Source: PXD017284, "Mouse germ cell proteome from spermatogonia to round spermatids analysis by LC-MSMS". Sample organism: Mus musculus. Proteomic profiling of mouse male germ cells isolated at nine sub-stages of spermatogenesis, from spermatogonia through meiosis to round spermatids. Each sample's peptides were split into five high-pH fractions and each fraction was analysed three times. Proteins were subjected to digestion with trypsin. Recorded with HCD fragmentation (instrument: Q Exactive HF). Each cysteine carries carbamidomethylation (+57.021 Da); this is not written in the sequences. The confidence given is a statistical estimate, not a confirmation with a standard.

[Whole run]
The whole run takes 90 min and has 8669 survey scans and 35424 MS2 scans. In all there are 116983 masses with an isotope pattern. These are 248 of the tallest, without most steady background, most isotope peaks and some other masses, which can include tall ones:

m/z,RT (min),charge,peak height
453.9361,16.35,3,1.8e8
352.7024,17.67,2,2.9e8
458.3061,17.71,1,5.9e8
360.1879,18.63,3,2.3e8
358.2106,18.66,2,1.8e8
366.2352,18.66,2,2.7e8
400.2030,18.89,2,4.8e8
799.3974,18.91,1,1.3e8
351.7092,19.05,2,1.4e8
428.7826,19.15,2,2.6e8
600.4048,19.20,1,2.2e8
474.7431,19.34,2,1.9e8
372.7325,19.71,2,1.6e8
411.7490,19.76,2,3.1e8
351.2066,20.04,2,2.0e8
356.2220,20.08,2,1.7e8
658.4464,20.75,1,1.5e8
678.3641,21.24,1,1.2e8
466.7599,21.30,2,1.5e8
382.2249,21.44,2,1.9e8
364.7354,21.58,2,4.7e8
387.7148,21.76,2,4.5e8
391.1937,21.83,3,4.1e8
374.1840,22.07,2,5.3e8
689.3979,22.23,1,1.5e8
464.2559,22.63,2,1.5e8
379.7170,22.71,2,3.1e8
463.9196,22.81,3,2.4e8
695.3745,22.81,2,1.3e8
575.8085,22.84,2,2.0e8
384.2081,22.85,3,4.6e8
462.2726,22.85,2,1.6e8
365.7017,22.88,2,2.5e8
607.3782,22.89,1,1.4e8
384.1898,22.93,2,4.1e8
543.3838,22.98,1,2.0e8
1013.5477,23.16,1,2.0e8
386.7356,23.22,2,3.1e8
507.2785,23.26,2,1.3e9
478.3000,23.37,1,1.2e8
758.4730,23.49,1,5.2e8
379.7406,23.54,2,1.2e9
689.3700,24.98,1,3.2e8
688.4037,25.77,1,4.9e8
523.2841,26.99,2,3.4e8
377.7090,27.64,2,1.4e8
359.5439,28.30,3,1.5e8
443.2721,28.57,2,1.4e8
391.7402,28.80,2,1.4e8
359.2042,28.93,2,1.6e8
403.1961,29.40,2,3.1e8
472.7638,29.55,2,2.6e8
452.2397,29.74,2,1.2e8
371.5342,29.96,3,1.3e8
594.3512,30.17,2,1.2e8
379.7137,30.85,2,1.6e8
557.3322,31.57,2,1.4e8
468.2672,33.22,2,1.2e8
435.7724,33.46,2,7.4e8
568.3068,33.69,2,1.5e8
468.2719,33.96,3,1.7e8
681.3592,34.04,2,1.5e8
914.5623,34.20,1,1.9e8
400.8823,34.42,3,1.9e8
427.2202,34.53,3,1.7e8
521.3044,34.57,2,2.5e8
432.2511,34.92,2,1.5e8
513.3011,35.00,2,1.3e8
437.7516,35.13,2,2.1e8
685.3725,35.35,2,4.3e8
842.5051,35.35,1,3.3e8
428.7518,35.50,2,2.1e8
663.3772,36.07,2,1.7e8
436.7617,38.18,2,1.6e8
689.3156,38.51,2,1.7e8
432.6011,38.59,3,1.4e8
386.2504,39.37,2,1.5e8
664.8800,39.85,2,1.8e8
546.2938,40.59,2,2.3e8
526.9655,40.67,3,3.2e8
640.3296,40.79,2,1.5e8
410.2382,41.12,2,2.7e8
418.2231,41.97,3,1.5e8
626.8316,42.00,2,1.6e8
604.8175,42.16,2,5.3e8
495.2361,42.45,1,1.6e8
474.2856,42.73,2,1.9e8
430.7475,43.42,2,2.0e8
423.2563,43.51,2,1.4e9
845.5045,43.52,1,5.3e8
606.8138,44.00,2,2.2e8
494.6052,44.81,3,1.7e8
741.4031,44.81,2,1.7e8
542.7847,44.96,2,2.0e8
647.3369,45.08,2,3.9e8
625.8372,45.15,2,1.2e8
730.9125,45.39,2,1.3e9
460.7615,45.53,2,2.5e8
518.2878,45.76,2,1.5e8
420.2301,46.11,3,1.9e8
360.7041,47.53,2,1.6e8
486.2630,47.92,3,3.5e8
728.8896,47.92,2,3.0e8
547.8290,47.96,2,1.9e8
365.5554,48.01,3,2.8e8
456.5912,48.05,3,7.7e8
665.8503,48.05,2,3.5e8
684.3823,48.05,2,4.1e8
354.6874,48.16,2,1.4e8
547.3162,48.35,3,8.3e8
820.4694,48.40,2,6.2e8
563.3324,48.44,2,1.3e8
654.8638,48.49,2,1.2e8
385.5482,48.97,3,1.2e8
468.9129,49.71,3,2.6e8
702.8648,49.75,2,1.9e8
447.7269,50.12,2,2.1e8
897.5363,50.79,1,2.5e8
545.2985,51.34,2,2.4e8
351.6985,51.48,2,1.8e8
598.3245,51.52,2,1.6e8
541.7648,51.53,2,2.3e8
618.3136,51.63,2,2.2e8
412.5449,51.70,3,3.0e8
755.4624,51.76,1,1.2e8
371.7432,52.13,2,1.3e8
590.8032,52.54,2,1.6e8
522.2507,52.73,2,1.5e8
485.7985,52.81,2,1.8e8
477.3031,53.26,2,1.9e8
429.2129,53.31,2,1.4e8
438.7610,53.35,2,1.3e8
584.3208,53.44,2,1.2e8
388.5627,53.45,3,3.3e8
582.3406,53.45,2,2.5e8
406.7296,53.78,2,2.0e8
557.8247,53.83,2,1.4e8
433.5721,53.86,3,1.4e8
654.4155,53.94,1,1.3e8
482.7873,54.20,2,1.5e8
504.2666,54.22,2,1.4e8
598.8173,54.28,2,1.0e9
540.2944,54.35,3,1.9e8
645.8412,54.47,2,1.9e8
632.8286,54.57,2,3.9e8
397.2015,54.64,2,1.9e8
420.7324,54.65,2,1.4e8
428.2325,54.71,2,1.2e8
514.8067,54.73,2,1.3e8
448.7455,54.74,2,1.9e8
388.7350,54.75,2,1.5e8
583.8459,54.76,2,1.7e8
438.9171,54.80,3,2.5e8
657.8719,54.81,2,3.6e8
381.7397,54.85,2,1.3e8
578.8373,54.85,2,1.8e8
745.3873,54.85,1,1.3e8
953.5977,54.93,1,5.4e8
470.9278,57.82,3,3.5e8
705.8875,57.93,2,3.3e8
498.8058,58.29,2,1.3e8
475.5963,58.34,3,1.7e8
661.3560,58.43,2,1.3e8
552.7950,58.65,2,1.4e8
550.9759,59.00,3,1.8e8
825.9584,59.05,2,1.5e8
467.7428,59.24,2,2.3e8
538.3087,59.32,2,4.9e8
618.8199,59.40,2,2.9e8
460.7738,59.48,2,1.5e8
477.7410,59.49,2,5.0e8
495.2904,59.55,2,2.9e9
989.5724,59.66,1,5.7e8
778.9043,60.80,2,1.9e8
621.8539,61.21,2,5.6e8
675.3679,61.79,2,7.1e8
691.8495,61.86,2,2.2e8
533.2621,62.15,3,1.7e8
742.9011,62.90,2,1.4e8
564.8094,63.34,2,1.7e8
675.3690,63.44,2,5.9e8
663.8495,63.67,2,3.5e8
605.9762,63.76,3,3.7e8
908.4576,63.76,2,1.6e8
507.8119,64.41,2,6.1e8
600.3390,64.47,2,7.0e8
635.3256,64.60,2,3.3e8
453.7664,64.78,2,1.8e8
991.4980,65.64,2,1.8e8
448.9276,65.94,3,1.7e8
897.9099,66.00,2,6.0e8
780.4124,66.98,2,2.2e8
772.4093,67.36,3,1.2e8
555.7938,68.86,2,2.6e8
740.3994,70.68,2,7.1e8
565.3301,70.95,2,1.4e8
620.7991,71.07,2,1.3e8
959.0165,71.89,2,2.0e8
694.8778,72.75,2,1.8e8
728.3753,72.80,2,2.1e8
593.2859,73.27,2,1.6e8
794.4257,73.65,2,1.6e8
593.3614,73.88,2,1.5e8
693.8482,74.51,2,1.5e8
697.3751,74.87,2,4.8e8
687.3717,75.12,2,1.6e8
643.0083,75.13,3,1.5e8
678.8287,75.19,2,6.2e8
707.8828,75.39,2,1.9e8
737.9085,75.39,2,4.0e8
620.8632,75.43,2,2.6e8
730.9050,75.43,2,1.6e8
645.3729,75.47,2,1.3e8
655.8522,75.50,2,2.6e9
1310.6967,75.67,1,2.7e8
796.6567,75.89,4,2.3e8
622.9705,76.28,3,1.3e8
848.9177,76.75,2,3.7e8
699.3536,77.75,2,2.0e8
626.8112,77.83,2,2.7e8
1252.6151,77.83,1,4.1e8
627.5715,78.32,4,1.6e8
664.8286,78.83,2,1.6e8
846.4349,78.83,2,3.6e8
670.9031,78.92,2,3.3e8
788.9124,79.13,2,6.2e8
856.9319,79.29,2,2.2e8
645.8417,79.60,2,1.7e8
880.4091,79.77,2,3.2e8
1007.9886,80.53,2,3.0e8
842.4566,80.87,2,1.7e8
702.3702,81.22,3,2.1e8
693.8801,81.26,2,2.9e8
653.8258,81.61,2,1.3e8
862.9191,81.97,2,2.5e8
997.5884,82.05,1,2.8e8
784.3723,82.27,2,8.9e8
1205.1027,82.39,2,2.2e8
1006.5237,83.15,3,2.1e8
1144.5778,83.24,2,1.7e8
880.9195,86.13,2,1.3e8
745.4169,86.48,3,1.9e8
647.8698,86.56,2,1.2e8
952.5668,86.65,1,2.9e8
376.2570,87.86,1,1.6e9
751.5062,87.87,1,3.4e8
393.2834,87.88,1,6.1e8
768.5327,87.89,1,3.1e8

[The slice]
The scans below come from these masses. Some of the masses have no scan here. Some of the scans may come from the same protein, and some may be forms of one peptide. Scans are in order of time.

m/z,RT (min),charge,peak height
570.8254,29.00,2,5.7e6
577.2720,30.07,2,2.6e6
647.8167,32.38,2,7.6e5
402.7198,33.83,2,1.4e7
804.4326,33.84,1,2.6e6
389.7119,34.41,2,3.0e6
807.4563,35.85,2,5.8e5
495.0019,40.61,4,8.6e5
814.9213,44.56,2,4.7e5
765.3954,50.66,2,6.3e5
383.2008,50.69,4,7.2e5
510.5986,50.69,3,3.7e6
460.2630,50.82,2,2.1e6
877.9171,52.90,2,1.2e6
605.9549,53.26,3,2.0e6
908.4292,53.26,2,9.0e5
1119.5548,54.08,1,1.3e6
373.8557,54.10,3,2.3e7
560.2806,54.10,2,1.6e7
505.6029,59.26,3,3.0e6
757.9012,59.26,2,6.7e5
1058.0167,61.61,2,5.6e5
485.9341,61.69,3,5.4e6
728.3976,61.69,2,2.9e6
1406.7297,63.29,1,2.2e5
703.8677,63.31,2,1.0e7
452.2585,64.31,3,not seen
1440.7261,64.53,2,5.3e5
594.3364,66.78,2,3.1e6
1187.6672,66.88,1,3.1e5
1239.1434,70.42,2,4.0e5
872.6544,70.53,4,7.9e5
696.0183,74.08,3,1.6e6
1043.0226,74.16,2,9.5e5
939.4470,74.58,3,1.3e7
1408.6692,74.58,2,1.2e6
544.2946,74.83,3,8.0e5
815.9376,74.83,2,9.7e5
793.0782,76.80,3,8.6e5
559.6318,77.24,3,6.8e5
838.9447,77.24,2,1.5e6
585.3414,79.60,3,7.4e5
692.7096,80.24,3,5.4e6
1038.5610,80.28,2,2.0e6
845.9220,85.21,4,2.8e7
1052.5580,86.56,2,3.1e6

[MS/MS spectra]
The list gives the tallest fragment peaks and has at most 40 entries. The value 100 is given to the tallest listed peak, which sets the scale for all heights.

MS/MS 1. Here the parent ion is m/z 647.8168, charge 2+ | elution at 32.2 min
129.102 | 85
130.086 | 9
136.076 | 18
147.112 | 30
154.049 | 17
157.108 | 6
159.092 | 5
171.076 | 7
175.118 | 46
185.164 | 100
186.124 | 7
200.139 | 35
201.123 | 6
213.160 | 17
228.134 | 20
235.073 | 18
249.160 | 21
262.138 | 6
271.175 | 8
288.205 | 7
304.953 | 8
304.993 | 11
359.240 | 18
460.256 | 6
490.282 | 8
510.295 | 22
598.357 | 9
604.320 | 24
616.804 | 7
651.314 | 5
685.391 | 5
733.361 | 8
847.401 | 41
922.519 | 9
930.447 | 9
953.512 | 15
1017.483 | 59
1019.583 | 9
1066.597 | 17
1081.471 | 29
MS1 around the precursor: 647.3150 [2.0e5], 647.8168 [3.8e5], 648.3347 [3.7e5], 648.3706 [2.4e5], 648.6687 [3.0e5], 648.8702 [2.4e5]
Peptide call: unassigned

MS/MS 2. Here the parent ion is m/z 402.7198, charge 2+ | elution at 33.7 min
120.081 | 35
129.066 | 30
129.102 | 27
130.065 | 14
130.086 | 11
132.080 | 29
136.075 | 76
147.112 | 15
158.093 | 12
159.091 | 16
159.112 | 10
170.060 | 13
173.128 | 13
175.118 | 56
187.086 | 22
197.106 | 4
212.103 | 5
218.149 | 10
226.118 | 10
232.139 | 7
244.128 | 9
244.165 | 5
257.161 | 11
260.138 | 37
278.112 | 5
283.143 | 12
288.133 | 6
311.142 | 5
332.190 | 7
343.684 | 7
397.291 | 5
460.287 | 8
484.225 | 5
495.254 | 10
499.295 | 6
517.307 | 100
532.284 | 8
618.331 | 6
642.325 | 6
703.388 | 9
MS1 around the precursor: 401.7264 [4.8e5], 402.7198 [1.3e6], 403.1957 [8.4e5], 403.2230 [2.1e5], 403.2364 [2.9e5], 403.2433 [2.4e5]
Peptide call: TWGSVVR (prob. 95%)
Source protein: Zinc finger C3HC-type protein 1 (Zc3hc1, Q80YV2)
Fragment annotation:
158.093 y1-NH3
159.091 immonium W
175.118 y1
226.118 internal GSV-H2O
244.128 internal GSV
257.161 y2-NH3
260.138 a2
288.133 b2
343.684 y6-NH3²⁺
460.287 y4
499.295 y5-H2O
517.307 y5
703.388 y6

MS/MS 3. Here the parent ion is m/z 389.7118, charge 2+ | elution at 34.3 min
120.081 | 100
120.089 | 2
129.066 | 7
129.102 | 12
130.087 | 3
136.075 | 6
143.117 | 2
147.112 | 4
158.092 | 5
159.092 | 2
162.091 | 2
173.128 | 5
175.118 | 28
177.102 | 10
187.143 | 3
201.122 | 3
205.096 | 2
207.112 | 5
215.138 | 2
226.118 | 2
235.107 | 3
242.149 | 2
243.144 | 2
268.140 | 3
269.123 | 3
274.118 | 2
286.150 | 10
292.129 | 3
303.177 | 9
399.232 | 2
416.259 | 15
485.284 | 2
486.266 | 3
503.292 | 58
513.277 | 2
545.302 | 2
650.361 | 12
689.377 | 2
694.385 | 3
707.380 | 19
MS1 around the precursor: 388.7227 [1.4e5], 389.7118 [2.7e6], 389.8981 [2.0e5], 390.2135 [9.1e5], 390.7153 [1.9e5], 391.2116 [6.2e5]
Peptide call: AGFSLQR (prob. 99%)
Source protein: Calmodulin-lysine N-methyltransferase (Camkmt, Q3U2J5)
Fragment annotation:
120.081 immonium F
129.066 b2
158.092 y1-NH3
173.128 internal SL-CO
175.118 y1
177.102 internal GF-CO
201.122 internal SL
205.096 internal GF
207.112 internal FS-CO
235.107 internal FS
242.149 internal LQ
243.144 y4-H2O²⁺
274.118 internal GFS-H2O
286.150 y2-NH3
292.129 internal GFS
303.177 y2
399.232 y3-NH3
416.259 y3
485.284 y4-H2O
486.266 y4-NH3
503.292 y4
650.361 y5
689.377 y6-H2O
707.380 y6

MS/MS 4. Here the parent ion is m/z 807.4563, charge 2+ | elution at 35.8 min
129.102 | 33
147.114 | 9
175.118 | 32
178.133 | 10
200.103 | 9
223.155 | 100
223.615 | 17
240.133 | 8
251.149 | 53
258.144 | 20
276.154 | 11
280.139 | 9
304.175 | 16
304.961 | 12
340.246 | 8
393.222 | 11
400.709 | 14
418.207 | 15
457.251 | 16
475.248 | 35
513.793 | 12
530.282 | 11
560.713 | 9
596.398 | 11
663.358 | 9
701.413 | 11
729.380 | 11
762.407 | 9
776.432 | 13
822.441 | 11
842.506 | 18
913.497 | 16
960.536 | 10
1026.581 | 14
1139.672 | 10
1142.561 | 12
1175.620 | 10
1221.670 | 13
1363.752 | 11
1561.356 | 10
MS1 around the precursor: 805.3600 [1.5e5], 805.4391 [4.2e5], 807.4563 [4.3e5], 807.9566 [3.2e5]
Peptide call: HIAAHAQAILIAQEK (prob. 99%)
Source protein: Hyaluronan mediated motility receptor (Hmmr, Q00547)
Fragment annotation:
129.102 y1-H2O
147.114 y1
200.103 internal AQ
223.155 a2
251.149 b2
258.144 y2-H2O
276.154 y2
280.139 internal AAH
304.175 b3-H2O
393.222 b4
400.709 b8²⁺
457.251 b9²⁺
475.248 y4
513.793 b10²⁺
530.282 b5
701.413 y6
729.380 b7
913.497 b9
1026.581 b10
1139.672 b11
1363.752 y13

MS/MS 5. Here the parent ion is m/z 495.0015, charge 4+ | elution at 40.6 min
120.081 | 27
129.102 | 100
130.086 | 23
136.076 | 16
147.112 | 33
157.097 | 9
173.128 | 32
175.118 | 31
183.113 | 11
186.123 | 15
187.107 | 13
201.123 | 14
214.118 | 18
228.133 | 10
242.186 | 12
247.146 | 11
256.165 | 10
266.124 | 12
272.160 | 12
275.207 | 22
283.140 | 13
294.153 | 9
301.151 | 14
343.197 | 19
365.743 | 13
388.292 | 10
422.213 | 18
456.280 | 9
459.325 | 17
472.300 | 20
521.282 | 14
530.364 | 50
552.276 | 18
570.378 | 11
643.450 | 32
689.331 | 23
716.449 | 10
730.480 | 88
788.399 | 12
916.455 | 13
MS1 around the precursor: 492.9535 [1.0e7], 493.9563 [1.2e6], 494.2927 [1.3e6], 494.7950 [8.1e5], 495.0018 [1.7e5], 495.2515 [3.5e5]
Peptide call: GVHQVPTENVQVHFTER (prob. 99%)
Source protein: Calcyclin-binding protein (Cacybp, Q9CXW3)
Fragment annotation:
120.081 immonium F
129.102 a2
157.097 b2
175.118 y1
294.153 b3
422.213 b4
521.282 b5
552.276 y4
689.331 y5
788.399 y6
916.455 y7

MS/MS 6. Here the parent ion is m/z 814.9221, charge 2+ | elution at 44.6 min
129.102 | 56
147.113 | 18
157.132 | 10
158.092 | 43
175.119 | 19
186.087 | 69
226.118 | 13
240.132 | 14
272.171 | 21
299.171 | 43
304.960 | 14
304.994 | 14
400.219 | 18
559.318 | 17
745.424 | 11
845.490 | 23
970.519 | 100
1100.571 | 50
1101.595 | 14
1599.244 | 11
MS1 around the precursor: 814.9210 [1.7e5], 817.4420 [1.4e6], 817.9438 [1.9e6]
Peptide call: NAITMQPQSVQGLNK (prob. 99%)
Source protein: Transcriptional activator GLI3 (Gli3, Q61602)
Fragment annotation:
129.102 y1-H2O
147.113 y1
158.092 a2
186.087 b2
226.118 internal QP
299.171 b3
400.219 b4
559.318 y5
745.424 y7

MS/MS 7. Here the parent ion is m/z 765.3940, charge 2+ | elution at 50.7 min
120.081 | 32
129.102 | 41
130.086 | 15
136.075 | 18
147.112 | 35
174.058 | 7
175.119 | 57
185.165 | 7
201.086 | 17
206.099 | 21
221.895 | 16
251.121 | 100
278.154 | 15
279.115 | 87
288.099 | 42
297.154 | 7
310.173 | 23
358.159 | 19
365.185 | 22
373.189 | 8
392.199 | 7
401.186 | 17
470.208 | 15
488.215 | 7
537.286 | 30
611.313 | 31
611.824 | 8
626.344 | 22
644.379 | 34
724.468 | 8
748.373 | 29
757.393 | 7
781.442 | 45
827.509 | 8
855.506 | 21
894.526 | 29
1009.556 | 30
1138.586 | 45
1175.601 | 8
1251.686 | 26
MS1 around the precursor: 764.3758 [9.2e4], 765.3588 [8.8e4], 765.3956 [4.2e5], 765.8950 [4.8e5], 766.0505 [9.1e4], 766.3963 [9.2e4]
Peptide call: MFIEDLHNLNKR (prob. 99%)
Source protein: Large ribosomal subunit protein mL51 (Mrpl51, Q9CPY1)
Fragment annotation:
120.081 immonium F
175.119 y1
251.121 a2
279.115 b2
358.159 internal IED
392.199 b3
626.344 y10²⁺
644.379 y5
781.442 y6
894.526 y7
1009.556 y8
1138.586 y9
1251.686 y10

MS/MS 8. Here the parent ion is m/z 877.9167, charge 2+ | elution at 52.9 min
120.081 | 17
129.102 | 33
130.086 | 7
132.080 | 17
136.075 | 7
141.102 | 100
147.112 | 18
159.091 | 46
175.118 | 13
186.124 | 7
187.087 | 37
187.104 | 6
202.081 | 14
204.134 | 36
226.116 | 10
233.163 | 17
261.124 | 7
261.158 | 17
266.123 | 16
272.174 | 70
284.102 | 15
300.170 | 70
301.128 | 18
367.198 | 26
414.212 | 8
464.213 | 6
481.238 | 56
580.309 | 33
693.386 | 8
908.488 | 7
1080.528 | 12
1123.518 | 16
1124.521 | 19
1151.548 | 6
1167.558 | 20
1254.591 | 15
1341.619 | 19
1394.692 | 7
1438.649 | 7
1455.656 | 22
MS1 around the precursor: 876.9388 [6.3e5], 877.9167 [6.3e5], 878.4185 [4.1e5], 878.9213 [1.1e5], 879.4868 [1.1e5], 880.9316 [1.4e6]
Peptide call: LWNSSSGDNTLVNYGK (prob. 99%)
Source protein: DNA excision repair protein ERCC-8 (Ercc8, Q8CFD5)
Fragment annotation:
129.102 y1-H2O
130.086 y1-NH3
136.075 immonium Y
147.112 y1
159.091 immonium W
186.124 y2-H2O
187.104 y2-NH3
202.081 internal NS
204.134 y2
272.174 a2
300.170 b2
301.128 internal WN
367.198 y3
414.212 b3
464.213 y4-NH3
481.238 y4
580.309 y5
693.386 y6
908.488 y8
1080.528 y10
1167.558 y11
1254.591 y12
1341.619 y13
1438.649 y14-NH3
1455.656 y14

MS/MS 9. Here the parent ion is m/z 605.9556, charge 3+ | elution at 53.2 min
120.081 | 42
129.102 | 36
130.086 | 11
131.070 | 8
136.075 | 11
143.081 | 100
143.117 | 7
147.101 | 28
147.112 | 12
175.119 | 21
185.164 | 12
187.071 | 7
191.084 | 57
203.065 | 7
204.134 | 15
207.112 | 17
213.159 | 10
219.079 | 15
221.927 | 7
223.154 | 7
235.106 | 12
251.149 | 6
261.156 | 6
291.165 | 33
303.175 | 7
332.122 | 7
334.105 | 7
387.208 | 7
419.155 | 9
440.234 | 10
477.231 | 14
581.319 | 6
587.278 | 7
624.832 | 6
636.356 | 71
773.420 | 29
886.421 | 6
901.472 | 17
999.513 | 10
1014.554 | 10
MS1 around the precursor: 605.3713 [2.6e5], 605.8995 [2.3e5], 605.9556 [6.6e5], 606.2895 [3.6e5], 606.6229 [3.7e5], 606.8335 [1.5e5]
Peptide call: SMDSFSFLQHPVHQR (prob. 99%)
Source protein: Unconventional myosin-IXa (Myo9a, Q8C170)
Fragment annotation:
120.081 immonium F
175.119 y1
191.084 a2
203.065 internal DS
207.112 internal SF-CO
219.079 b2
235.106 internal SF
261.156 internal FL
303.175 y2
334.105 b3
387.208 y6²⁺
440.234 y3
581.319 y9²⁺
624.832 y10²⁺
636.356 y5
773.420 y6
901.472 y7
1014.554 y8

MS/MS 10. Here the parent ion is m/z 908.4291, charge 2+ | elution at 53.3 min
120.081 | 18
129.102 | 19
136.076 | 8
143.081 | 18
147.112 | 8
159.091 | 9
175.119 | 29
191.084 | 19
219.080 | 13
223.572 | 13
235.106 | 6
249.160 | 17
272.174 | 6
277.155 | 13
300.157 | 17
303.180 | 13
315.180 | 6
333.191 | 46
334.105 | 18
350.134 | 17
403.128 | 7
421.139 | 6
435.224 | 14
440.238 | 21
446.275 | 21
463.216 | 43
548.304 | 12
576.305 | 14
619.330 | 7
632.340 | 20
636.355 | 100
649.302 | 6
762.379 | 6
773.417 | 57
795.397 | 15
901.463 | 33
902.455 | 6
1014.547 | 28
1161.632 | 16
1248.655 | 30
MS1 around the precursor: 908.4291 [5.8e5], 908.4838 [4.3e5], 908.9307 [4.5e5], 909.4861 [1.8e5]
The same neutral mass as scan 9, at another charge and at about the same time. Shared peaks include scan 9's b3, y1, y2, y3, y5, y6, y7 and y8.
Peptide call: SMDSFSFLQHPVHQR (prob. 99%)
Source protein: Unconventional myosin-IXa (Myo9a, Q8C170)
Fragment annotation:
120.081 immonium F
175.119 y1
191.084 a2
219.080 b2
235.106 internal SF
303.180 y2
334.105 b3
350.134 internal DSF
403.128 b4-H2O
421.139 b4
440.238 y3
619.330 y5-NH3
636.355 y5
773.417 y6
901.463 y7
1014.547 y8
1161.632 y9
1248.655 y10

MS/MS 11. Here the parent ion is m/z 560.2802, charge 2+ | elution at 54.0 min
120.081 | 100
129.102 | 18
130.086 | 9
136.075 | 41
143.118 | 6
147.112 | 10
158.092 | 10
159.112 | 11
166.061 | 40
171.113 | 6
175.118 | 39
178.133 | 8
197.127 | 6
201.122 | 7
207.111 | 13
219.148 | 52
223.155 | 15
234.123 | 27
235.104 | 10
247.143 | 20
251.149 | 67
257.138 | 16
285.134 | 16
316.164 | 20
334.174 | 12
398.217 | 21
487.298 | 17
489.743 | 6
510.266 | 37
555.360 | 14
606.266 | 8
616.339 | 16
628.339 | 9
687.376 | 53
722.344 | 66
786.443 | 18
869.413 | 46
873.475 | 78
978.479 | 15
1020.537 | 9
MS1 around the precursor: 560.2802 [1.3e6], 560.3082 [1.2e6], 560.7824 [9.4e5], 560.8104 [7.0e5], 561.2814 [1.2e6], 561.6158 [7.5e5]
Peptide call: IHFPDFSTR (prob. 99%)
Source protein: Polycomb protein EED (Eed, Q921E6)
Fragment annotation:
120.081 immonium F
158.092 y1-NH3
175.118 y1
223.155 a2
251.149 b2
257.138 internal HF-CO
285.134 internal HF
398.217 b3
510.266 y4
722.344 y6
869.413 y7
Apparently also in the isolation window: VFSVAELQAR [z=2] - b2 247.143, b3 334.174, y4 487.298, y5 616.339, y6 687.376, y7 786.443, y8 873.475, y9 1020.537

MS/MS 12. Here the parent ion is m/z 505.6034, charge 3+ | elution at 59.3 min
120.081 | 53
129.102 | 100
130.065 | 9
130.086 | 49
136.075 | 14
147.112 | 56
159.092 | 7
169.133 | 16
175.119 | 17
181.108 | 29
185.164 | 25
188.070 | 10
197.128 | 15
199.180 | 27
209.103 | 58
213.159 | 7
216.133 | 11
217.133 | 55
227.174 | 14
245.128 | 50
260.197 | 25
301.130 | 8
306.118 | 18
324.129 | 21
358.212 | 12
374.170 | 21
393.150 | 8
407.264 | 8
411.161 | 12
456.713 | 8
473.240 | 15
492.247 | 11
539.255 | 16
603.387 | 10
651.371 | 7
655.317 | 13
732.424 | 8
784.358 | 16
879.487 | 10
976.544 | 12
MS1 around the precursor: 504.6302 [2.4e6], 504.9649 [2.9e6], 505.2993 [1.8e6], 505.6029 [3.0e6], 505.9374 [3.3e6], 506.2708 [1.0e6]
Peptide call: HAN(deam)SKPFEVPFLK (prob. 99%)
Source protein: ADP-sugar pyrophosphatase (Nudt5, Q9JKX6)
Fragment annotation:
120.081 immonium F
129.102 y1-H2O
130.086 y1-NH3
147.112 y1
169.133 internal VP-CO
181.108 a2
197.128 internal VP
209.103 b2
216.133 internal SK
217.133 internal PF-CO
245.128 internal PF
260.197 y2
306.118 b3-H2O
324.129 b3
358.212 internal PFL
374.170 internal PFE
393.150 b4-H2O
407.264 y3
411.161 b4
456.713 b8²⁺
473.240 internal PFEV
539.255 b5
603.387 y5
732.424 y6
879.487 y7
976.544 y8

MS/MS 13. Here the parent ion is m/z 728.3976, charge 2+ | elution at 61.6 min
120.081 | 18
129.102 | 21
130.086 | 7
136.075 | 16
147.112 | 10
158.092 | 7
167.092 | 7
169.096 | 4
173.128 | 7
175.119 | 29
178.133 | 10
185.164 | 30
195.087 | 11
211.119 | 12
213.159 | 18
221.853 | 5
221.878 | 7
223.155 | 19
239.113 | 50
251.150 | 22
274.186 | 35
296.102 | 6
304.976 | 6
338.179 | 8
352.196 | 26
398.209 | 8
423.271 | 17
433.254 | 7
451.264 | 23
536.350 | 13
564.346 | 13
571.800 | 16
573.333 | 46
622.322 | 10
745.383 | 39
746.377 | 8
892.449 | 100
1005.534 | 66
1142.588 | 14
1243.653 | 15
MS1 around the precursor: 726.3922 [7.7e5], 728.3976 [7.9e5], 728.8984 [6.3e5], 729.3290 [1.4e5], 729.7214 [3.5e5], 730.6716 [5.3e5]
Peptide call: LVTHLFGDGLEVR (prob. 99%)
Source protein: Phenylalanine--tRNA ligase, mitochondrial (Fars2, Q99M01)
Fragment annotation:
120.081 immonium F
158.092 y1-NH3
175.119 y1
185.164 a2
211.119 internal TH-CO
213.159 b2
223.155 internal HL-CO
239.113 internal TH
251.150 internal HL
274.186 y2
338.179 internal VTH
352.196 internal THL
423.271 a4
433.254 b4-H2O
451.264 b4
536.350 a5
564.346 b5
571.800 y10²⁺
573.333 y5
622.322 y11²⁺
745.383 y7
892.449 y8
1005.534 y9
1142.588 y10
1243.653 y11

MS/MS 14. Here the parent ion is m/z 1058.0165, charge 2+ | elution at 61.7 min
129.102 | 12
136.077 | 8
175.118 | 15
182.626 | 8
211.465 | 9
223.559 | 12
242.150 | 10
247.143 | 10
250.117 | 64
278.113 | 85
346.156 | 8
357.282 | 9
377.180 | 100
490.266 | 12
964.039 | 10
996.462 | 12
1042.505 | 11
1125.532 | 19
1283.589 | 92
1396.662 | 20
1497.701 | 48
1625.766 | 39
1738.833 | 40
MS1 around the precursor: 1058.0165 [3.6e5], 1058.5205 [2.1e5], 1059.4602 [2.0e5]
Peptide call: unknown

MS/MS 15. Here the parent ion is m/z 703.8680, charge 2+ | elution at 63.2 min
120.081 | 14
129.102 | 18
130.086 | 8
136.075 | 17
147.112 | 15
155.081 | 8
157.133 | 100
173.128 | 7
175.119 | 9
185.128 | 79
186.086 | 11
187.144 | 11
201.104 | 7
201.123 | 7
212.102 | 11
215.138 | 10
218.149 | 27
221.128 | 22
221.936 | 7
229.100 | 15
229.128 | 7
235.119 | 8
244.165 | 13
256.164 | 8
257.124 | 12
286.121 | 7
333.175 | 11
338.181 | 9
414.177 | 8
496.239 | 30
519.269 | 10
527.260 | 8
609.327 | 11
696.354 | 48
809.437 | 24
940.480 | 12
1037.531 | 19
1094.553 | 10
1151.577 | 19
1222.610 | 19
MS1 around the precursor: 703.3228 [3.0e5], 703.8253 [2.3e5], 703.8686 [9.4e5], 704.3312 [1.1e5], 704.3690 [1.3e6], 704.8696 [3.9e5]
Peptide call: ALAGGPMISIYDAK (prob. 99%)
Source protein: Protein N-terminal asparagine amidohydrolase (Ntan1, Q64311)
Fragment annotation:
129.102 y1-H2O
130.086 y1-NH3
136.075 immonium Y
147.112 y1
155.081 internal GP
157.133 a2
185.128 b2
186.086 internal AGG
201.104 internal PM-CO
201.123 y2-NH3
212.102 internal GGP
218.149 y2
229.100 internal PM
256.164 b3
286.121 internal GPM
333.175 y3
496.239 y4
519.269 y9²⁺
609.327 y5
696.354 y6
809.437 y7
940.480 y8
1037.531 y9
1094.553 y10
1151.577 y11
1222.610 y12

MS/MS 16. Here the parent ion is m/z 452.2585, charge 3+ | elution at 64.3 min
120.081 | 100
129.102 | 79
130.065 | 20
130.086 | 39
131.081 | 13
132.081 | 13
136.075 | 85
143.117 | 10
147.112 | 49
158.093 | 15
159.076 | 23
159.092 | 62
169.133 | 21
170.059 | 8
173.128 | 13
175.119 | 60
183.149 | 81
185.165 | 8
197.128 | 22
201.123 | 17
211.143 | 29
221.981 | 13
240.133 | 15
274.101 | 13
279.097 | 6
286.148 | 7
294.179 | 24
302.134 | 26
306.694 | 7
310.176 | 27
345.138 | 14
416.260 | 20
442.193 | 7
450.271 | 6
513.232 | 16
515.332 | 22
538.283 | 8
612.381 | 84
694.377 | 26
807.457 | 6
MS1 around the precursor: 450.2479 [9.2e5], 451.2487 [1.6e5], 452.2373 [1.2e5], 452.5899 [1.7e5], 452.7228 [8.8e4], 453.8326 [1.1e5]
Peptide call: SADAVSVIPVLQR (prob. 99%)
Source protein: ADP-sugar pyrophosphatase (Nudt5, Q9JKX6)
Fragment annotation:
131.081 a2
158.093 y1-NH3
159.076 b2
175.119 y1
274.101 b3
286.148 y2-NH3
306.694 y5²⁺
345.138 b4
416.260 y3
513.232 b6-H2O
515.332 y4
612.381 y5

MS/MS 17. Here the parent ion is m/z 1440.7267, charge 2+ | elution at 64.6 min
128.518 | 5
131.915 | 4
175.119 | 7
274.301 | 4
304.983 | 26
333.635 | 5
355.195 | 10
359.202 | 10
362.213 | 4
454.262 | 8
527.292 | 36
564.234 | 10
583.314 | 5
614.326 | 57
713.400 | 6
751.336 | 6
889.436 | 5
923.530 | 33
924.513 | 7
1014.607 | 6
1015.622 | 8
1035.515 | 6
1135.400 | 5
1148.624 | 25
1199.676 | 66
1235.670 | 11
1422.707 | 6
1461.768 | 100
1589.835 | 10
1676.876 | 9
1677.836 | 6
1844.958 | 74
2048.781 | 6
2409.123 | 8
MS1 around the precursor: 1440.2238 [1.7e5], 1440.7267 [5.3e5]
Peptide call: GLTTVFSGSGQPASQPESPQPLVSPAPSR isolated at M+1 (prob. 90%)
Source protein: Espin (Espn, Q9ET47)
Fragment annotation:
175.119 y1
355.195 b4-H2O
359.202 y3
454.262 b5-H2O
527.292 y5
614.326 y6
713.400 y7
889.436 b10-H2O
923.530 y9
1035.515 b11
1148.624 y11
1235.670 y12
1461.768 y14
1589.835 y15
1676.876 y16
1844.958 y18

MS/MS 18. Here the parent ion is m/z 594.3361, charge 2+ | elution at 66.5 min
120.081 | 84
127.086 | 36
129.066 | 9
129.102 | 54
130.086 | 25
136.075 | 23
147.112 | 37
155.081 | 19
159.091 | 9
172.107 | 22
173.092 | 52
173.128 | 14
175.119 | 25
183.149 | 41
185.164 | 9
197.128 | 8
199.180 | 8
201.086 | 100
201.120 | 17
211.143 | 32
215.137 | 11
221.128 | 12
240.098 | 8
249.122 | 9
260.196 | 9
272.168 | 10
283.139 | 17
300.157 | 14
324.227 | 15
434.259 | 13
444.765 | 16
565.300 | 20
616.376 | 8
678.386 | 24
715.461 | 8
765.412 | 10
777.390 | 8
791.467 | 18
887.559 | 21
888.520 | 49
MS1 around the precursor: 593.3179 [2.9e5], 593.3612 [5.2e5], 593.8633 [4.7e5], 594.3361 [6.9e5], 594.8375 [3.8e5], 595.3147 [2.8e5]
Peptide call: AEVPLIMSSIK (prob. 99%)
Source protein: Protein N-terminal asparagine amidohydrolase (Ntan1, Q64311)
Fragment annotation:
129.102 y1-H2O
130.086 y1-NH3
147.112 y1
173.092 a2
183.149 internal PL-CO
197.128 internal VP
201.086 b2
211.143 internal PL
260.196 y2
300.157 b3
324.227 internal PLI
434.259 y4
444.765 y8²⁺
565.300 y5
678.386 y6
791.467 y7
888.520 y8

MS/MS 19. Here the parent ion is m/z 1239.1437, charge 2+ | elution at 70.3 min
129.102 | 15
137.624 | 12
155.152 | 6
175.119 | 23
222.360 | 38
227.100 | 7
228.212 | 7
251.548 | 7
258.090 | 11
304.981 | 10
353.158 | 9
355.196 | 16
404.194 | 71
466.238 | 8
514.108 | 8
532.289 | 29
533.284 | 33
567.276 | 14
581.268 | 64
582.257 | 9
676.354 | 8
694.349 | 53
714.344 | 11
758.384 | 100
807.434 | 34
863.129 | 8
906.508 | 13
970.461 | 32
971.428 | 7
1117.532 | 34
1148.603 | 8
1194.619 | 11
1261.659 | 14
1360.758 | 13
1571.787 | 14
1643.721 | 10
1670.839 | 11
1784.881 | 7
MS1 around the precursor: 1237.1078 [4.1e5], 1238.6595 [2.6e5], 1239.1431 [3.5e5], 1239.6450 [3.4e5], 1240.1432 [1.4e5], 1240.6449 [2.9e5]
Peptide call: IDTHNIIVNQLVFPDPEKPCK (prob. 99%)
Source protein: ATPase GET3 (Get3, O54984)
Fragment annotation:
129.102 y1-H2O
227.100 internal PE
258.090 internal PC
353.158 internal THN
355.196 internal PEK
404.194 y3
466.238 internal THNI
532.289 y4
567.276 internal PDPEK
581.268 b5
694.349 b6
758.384 y6
807.434 b7
906.508 b8
970.461 y8
1117.532 y9
1148.603 b10
1360.758 b12
1571.787 y13
1670.839 y14

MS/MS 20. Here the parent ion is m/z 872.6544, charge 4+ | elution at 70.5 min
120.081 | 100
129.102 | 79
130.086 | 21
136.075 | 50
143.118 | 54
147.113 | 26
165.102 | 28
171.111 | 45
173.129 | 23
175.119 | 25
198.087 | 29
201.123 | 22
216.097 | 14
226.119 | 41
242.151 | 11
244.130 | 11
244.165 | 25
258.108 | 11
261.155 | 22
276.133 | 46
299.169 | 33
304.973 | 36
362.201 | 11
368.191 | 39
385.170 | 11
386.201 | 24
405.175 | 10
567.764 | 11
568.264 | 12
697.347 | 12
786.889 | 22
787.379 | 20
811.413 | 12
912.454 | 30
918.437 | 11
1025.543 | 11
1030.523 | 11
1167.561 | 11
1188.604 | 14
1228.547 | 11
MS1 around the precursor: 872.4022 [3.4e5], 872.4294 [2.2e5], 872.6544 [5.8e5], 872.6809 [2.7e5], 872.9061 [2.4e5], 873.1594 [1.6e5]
Peptide call: GLQSIFQEQGM(ox)TESVHTWQDHGYLATYTNK isolated at M+2 (prob. 90%)
Source protein: Spermine synthase (Sms, P97355)
Fragment annotation:
120.081 immonium F
129.102 y1-H2O
130.086 y1-NH3
136.075 immonium Y
143.118 a2
147.113 y1
171.111 b2
173.129 internal SI-CO
198.087 internal QS-H2O
201.123 internal SI
216.097 internal QS
242.151 internal LQ
244.130 y2-NH3
258.108 internal QE
261.155 y2
276.133 internal FQ
299.169 b3
362.201 y3
368.191 b4-H2O
386.201 b4
405.175 internal FQE
697.347 y6
1030.523 y9
1167.561 y10
1228.547 b21²⁺

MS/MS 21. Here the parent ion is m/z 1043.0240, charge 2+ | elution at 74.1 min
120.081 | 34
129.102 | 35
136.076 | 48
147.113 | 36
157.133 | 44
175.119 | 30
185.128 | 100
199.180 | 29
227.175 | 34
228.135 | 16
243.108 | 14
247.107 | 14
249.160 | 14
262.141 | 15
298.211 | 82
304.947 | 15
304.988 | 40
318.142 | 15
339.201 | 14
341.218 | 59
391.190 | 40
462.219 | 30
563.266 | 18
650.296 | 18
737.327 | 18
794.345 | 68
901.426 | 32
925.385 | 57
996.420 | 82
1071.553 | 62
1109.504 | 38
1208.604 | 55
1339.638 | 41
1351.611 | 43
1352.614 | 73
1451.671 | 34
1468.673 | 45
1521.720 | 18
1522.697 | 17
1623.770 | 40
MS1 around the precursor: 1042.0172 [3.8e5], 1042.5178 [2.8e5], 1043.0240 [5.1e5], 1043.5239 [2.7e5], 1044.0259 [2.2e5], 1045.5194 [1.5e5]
Peptide call: LINYIEMHGLYTEGIYR (prob. 99%)
Source protein: Unconventional myosin-IXa (Myo9a, Q8C170)
Fragment annotation:
136.076 immonium Y
175.119 y1
199.180 a2
227.175 b2
341.218 b3
901.426 y7
1071.553 y9
1208.604 y10
1339.638 y11
1451.671 y12-NH3
1468.673 y12

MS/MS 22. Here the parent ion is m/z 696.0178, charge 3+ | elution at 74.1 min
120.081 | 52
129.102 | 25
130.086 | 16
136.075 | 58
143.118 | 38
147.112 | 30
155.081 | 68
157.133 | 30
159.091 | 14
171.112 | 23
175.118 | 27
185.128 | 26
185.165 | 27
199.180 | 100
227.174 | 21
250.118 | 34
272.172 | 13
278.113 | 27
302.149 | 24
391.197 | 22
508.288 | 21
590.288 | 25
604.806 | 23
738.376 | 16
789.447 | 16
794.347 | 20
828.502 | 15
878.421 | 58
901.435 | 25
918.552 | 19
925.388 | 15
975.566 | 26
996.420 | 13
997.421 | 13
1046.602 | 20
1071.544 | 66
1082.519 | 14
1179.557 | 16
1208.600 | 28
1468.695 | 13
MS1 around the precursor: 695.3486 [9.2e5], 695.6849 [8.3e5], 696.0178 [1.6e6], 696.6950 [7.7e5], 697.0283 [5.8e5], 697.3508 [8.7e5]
Peptide call: LINYIEMHGLYTEGIYR isolated at M+1 (prob. 99%)
Source protein: Unconventional myosin-IXa (Myo9a, Q8C170)
Fragment annotation:
136.075 immonium Y
175.118 y1
199.180 a2
227.174 b2
391.197 internal INY
508.288 y4
604.806 y10²⁺
738.376 y6
901.435 y7
1071.544 b9
1208.600 y10
1468.695 y12

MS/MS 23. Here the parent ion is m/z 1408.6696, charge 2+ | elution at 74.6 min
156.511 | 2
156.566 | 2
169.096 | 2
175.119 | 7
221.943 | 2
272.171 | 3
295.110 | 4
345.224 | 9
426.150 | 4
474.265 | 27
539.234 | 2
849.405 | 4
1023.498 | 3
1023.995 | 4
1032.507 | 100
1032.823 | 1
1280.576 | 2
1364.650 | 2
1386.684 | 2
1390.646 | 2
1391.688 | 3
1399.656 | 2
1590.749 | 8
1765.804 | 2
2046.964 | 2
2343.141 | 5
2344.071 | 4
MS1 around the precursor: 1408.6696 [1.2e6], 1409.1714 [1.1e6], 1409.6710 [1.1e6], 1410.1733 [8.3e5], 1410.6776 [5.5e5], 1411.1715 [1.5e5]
Peptide call: YMMIVDPAISSAGPAGSYRPYDEGLR (prob. 90%)
Source protein: Lysosomal alpha-glucosidase (Gaa, P70699)
Fragment annotation:
169.096 internal PA
175.119 y1
295.110 b2
345.224 y3
426.150 b3
474.265 y4
539.234 b4
849.405 y7
1023.498 y20-H2O²⁺
1023.995 b20-H2O²⁺
1032.507 y20²⁺
1399.656 prec-H2O²⁺
1590.749 y15-H2O
1765.804 y17-NH3
2046.964 b20-H2O

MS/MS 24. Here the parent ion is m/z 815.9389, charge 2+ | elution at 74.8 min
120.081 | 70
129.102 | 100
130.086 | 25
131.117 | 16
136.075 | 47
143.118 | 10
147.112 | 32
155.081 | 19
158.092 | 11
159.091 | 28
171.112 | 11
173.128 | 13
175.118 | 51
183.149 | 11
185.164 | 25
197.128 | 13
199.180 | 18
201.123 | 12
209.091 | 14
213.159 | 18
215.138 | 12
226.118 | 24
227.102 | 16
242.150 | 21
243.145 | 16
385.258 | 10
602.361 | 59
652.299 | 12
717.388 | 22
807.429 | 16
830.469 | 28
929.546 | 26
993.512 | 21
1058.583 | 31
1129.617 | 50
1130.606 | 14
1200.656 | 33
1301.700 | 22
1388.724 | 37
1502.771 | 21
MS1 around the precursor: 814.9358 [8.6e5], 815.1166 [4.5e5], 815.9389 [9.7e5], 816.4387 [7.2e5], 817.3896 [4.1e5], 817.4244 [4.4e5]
Peptide call: KNSTAAEVIDSLINR (prob. 99%)
Source protein: Unconventional myosin-IXa (Myo9a, Q8C170)
Fragment annotation:
158.092 y1-NH3
173.128 internal SL-CO
175.118 y1
185.164 internal VI-CO
201.123 internal SL
213.159 internal VI
226.118 b2-NH3
243.145 b2
602.361 y5
717.388 y6
807.429 prec-NH3²⁺
830.469 y7
929.546 y8
1058.583 y9
1129.617 y10
1200.656 y11
1301.700 y12
1388.724 y13
1502.771 y14

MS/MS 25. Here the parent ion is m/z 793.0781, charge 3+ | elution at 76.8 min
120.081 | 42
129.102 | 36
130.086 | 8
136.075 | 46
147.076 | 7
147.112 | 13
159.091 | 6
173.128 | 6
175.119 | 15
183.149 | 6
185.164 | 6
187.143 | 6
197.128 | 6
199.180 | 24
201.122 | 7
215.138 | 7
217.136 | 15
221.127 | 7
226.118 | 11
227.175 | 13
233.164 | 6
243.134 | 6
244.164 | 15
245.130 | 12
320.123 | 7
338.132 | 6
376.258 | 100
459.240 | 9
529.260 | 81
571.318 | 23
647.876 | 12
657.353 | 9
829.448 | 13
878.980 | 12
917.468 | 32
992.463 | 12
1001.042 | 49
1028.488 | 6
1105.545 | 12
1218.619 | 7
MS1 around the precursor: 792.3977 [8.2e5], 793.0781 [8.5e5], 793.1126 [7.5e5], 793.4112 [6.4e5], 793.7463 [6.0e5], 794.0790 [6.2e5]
Peptide call: GADKVN(deam)TFSALLLEPYKPPSTQ (prob. 75%); alternatively something unlisted (prob. 25%)
Source protein: ATPase GET3 (Get3, O54984), if the peptide is right
Fragment annotation:
120.081 immonium F
136.075 immonium Y
147.076 y1
459.240 y8²⁺
529.260 y5
657.353 y6
917.468 y8
992.463 b10
1105.545 b11
1218.619 b12

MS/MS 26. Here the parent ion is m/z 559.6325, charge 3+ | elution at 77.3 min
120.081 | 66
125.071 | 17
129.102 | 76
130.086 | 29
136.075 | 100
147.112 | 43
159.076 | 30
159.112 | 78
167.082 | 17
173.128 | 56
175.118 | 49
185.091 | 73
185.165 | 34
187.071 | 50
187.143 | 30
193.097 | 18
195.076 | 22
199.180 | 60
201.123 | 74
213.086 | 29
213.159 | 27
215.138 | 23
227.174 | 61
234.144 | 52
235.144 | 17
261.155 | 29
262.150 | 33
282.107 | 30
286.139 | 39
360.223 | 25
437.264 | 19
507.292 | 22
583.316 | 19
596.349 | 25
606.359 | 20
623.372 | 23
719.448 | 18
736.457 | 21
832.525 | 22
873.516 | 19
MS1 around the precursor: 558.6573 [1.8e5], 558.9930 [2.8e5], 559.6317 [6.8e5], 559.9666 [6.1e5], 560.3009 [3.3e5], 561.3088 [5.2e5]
Peptide call: DPSLVYEHLLYLSK (prob. 99%)
Source protein: Sperm-associated antigen 1 (Spag1, Q80ZX8)
Fragment annotation:
129.102 y1-H2O
130.086 y1-NH3
136.075 immonium Y
147.112 y1
185.091 a2
195.076 b2-H2O
213.086 b2
234.144 y2
282.107 b3-H2O
360.223 y6-NH3²⁺
437.264 y7²⁺
583.316 y9²⁺
623.372 y5
736.457 y6
873.516 y7
Apparently also in the isolation window: DAVLLVFVNK [z=2] - b2 187.071, y2 261.155, b3 286.139, y4 507.292, y5 606.359, y7 832.525

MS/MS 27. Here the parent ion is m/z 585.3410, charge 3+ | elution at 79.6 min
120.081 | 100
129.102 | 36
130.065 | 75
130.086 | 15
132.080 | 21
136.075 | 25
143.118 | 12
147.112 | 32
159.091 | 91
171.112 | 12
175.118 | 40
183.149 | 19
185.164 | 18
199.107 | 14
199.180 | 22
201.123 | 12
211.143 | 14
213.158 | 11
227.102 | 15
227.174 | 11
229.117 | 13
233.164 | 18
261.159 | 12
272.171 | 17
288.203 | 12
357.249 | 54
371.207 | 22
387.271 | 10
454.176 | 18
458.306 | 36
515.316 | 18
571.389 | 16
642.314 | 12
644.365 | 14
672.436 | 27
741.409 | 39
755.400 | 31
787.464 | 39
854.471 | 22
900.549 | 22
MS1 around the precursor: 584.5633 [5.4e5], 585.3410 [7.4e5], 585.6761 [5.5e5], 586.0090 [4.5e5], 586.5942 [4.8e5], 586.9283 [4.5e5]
Peptide call: KQNVDGLVLDTLAVIR (prob. 99%)
Source protein: RING finger and SPRY domain-containing protein 1 (Rspry1, Q8BVR6)
Fragment annotation:
120.081 b2-H2O²⁺
175.118 y1
288.203 y2
371.207 b3
387.271 y3
458.306 y4
571.389 y5
642.314 b6
672.436 y6
755.400 b7
787.464 y7
854.471 b8
900.549 y8

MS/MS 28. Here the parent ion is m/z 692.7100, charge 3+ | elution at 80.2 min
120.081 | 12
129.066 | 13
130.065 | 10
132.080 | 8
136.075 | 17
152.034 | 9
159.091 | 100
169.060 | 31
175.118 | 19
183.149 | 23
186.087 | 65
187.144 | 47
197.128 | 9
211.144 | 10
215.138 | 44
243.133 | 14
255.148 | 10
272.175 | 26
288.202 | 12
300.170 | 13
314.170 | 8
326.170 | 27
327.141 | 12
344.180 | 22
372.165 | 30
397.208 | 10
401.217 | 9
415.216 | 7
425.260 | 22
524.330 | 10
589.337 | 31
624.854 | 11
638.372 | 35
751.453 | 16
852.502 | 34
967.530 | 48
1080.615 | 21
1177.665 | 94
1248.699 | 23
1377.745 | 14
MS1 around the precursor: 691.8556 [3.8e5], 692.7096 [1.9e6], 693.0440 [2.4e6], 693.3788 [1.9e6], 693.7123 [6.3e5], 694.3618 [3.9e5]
Peptide call: GQWLTLEAPLDTINVHLR (prob. 99%)
Source protein: Lysosomal alpha-glucosidase (Gaa, P70699)
Fragment annotation:
159.091 immonium W
169.060 b2-NH3
175.118 y1
183.149 internal PL-CO
186.087 b2
187.144 internal LT-CO
197.128 internal LT-H2O
211.144 internal PL
215.138 internal LT
243.133 internal LE
272.175 internal WL-CO
288.202 y2
300.170 internal WL
314.170 internal LEA
326.170 internal PLD
344.180 internal TLE
372.165 b3
397.208 internal APLD
401.217 internal WLT
415.216 internal TLEA
425.260 y3
524.330 y4
589.337 y10²⁺
624.854 y11²⁺
638.372 y5
751.453 y6
852.502 y7
967.530 y8
1080.615 y9
1177.665 y10
1248.699 y11
1377.745 y12

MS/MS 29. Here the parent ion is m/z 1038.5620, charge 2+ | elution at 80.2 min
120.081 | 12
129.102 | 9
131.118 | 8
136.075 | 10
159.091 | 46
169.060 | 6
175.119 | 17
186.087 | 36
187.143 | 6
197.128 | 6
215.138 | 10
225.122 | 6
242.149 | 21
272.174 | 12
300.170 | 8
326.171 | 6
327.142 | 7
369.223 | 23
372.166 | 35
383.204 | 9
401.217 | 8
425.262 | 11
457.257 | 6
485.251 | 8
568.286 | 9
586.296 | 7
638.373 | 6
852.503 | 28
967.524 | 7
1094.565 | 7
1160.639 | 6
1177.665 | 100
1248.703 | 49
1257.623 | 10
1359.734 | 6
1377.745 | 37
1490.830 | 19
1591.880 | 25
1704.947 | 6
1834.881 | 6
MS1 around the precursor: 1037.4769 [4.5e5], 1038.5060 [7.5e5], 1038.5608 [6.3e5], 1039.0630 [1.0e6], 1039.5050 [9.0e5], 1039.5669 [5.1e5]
Same neutral mass as scan 28, in a different charge state and at about the same time. Recurring here: scan 28's y1, y3, y5, y7, y8, y10, y11 and y12.
Peptide call: GQWLTLEAPLDTINVHLR (prob. 99%)
Source protein: Lysosomal alpha-glucosidase (Gaa, P70699)
Fragment annotation:
159.091 immonium W
169.060 b2-NH3
175.119 y1
186.087 b2
187.143 internal LT-CO
197.128 internal LT-H2O
215.138 internal LT
272.174 internal WL-CO
300.170 internal WL
326.171 internal PLD
372.166 b3
383.204 internal WLT-H2O
401.217 internal WLT
425.262 y3
457.257 a4
485.251 b4
568.286 b5-H2O
586.296 b5
638.373 y5
852.503 y7
967.524 y8
1160.639 y10-NH3
1177.665 y10
1248.703 y11
1359.734 y12-H2O
1377.745 y12
1490.830 y13
1591.880 y14
1704.947 y15

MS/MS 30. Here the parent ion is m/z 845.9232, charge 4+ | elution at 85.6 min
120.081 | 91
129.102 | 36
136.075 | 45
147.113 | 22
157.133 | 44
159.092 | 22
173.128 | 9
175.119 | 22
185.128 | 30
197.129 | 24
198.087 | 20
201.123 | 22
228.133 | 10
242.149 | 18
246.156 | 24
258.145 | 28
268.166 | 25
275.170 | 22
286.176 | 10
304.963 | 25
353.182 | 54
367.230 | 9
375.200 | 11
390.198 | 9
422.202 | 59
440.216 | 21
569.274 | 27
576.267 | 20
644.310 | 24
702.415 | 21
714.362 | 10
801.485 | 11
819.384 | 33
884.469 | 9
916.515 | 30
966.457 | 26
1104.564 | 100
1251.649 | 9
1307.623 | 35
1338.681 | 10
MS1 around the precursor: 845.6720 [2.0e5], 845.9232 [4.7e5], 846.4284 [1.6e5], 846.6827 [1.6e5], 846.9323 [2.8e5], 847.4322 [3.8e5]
Peptide call: no reliable match

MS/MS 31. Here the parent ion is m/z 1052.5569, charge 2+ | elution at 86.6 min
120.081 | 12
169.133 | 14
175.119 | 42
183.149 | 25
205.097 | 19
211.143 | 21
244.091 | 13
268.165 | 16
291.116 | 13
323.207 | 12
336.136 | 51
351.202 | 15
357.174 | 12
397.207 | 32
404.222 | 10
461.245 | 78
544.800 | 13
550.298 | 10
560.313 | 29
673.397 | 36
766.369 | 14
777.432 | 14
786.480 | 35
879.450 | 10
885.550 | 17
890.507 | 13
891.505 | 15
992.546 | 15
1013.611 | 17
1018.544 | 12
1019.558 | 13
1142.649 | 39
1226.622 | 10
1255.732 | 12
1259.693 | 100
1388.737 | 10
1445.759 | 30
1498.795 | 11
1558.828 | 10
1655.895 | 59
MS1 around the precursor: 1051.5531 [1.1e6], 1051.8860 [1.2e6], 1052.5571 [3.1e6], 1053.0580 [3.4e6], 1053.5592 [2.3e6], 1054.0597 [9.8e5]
Peptide call: FGMLPLGEPAVLISEFLDR (prob. 99%)
Source protein: Zinc finger C3HC-type protein 1 (Zc3hc1, Q80YV2)
Fragment annotation:
120.081 immonium F
175.119 y1
183.149 internal LP-CO
205.097 b2
211.143 internal LP
268.165 internal PLG
336.136 b3
397.207 internal PLGE
550.298 y4
766.369 y6
879.450 y7
992.546 y8
1259.693 y11
1388.737 y12
1445.759 y13
1558.828 y14
1655.895 y15

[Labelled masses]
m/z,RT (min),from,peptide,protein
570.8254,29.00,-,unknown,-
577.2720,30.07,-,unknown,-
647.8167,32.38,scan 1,unknown,-
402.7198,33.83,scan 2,TWGSVVR,Zc3hc1
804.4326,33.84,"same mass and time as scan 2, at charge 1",TWGSVVR,Zc3hc1
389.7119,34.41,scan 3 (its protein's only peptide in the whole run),AGFSLQR,Camkmt (rests on one peptide)
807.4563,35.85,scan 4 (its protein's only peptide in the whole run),HIAAHAQAILIAQEK,Hmmr (rests on one peptide)
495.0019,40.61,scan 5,GVHQVPTENVQVHFTER,Cacybp
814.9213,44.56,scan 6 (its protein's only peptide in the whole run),NAITMQPQSVQGLNK,Gli3 (rests on one peptide)
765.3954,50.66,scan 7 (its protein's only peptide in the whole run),MFIEDLHNLNKR,Mrpl51 (rests on one peptide)
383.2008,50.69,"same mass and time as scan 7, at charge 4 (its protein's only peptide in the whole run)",MFIEDLHNLNKR,Mrpl51 (rests on one peptide)
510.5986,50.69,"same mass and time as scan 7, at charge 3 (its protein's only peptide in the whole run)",MFIEDLHNLNKR,Mrpl51 (rests on one peptide)
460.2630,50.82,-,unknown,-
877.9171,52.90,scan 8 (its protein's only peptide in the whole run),LWNSSSGDNTLVNYGK,Ercc8 (rests on one peptide)
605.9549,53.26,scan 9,SMDSFSFLQHPVHQR,Myo9a
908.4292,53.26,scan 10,SMDSFSFLQHPVHQR,Myo9a
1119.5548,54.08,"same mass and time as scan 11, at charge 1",IHFPDFSTR,Eed
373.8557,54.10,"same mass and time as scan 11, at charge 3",IHFPDFSTR,Eed
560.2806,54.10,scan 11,IHFPDFSTR,Eed
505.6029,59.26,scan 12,HAN(deam)SKPFEVPFLK,Nudt5
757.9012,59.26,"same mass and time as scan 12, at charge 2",HAN(deam)SKPFEVPFLK,Nudt5
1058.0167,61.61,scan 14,unknown,-
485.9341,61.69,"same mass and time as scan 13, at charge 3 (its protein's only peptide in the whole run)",LVTHLFGDGLEVR,Fars2 (rests on one peptide)
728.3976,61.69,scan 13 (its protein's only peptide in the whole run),LVTHLFGDGLEVR,Fars2 (rests on one peptide)
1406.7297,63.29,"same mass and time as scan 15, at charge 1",ALAGGPMISIYDAK,Ntan1
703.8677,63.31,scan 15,ALAGGPMISIYDAK,Ntan1
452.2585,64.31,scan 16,SADAVSVIPVLQR,Nudt5
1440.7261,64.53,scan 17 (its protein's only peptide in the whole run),GLTTVFSGSGQPASQPESPQPLVSPAPSR isolated at M+1,Espn (rests on one peptide)
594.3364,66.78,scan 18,AEVPLIMSSIK,Ntan1
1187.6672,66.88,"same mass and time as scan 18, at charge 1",AEVPLIMSSIK,Ntan1
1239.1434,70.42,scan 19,IDTHNIIVNQLVFPDPEKPCK,Get3
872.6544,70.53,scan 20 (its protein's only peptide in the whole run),GLQSIFQEQGM(ox)TESVHTWQDHGYLATYTNK isolated at M+2,Sms (rests on one peptide)
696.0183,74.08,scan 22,LINYIEMHGLYTEGIYR isolated at M+1,Myo9a
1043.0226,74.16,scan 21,LINYIEMHGLYTEGIYR,Myo9a
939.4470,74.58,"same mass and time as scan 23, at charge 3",YMMIVDPAISSAGPAGSYRPYDEGLR,Gaa
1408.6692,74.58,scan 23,YMMIVDPAISSAGPAGSYRPYDEGLR,Gaa
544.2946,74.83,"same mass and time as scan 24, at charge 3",KNSTAAEVIDSLINR,Myo9a
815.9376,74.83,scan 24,KNSTAAEVIDSLINR,Myo9a
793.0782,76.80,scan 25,GADKVN(deam)TFSALLLEPYKPPSTQ (uncertain),"Get3, if the peptide is right"
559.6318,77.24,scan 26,DPSLVYEHLLYLSK,Spag1
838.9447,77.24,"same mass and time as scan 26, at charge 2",DPSLVYEHLLYLSK,Spag1
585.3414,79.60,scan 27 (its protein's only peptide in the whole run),KQNVDGLVLDTLAVIR,Rspry1 (rests on one peptide)
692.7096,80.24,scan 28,GQWLTLEAPLDTINVHLR,Gaa
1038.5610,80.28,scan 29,GQWLTLEAPLDTINVHLR,Gaa
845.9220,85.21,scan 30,unknown,-
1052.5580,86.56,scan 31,FGMLPLGEPAVLISEFLDR,Zc3hc1

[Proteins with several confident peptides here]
- Scans 2 and 31: 2 peptides of Zinc finger C3HC-type protein 1 (Zc3hc1, Q80YV2). These scans cover residues 17-23 and 167-185 of its 501 residues.
- Scans 9, 10, 21, 22 and 24: 3 peptides of Unconventional myosin-IXa (Myo9a, Q8C170). These scans cover residues 38-52, 740-754 and 2084-2100 of its 2542 residues.
- Scans 12 and 16: 2 peptides of ADP-sugar pyrophosphatase (Nudt5, Q9JKX6). These scans cover residues 57-69 and 205-217 of its 218 residues.
- Scans 15 and 18: 2 peptides of Protein N-terminal asparagine amidohydrolase (Ntan1, Q64311). These scans cover residues 100-110 and 208-221 of its 310 residues.
- Scans 23, 28 and 29: 2 peptides of Lysosomal alpha-glucosidase (Gaa, P70699). These scans cover residues 438-463 and 803-820 of its 953 residues.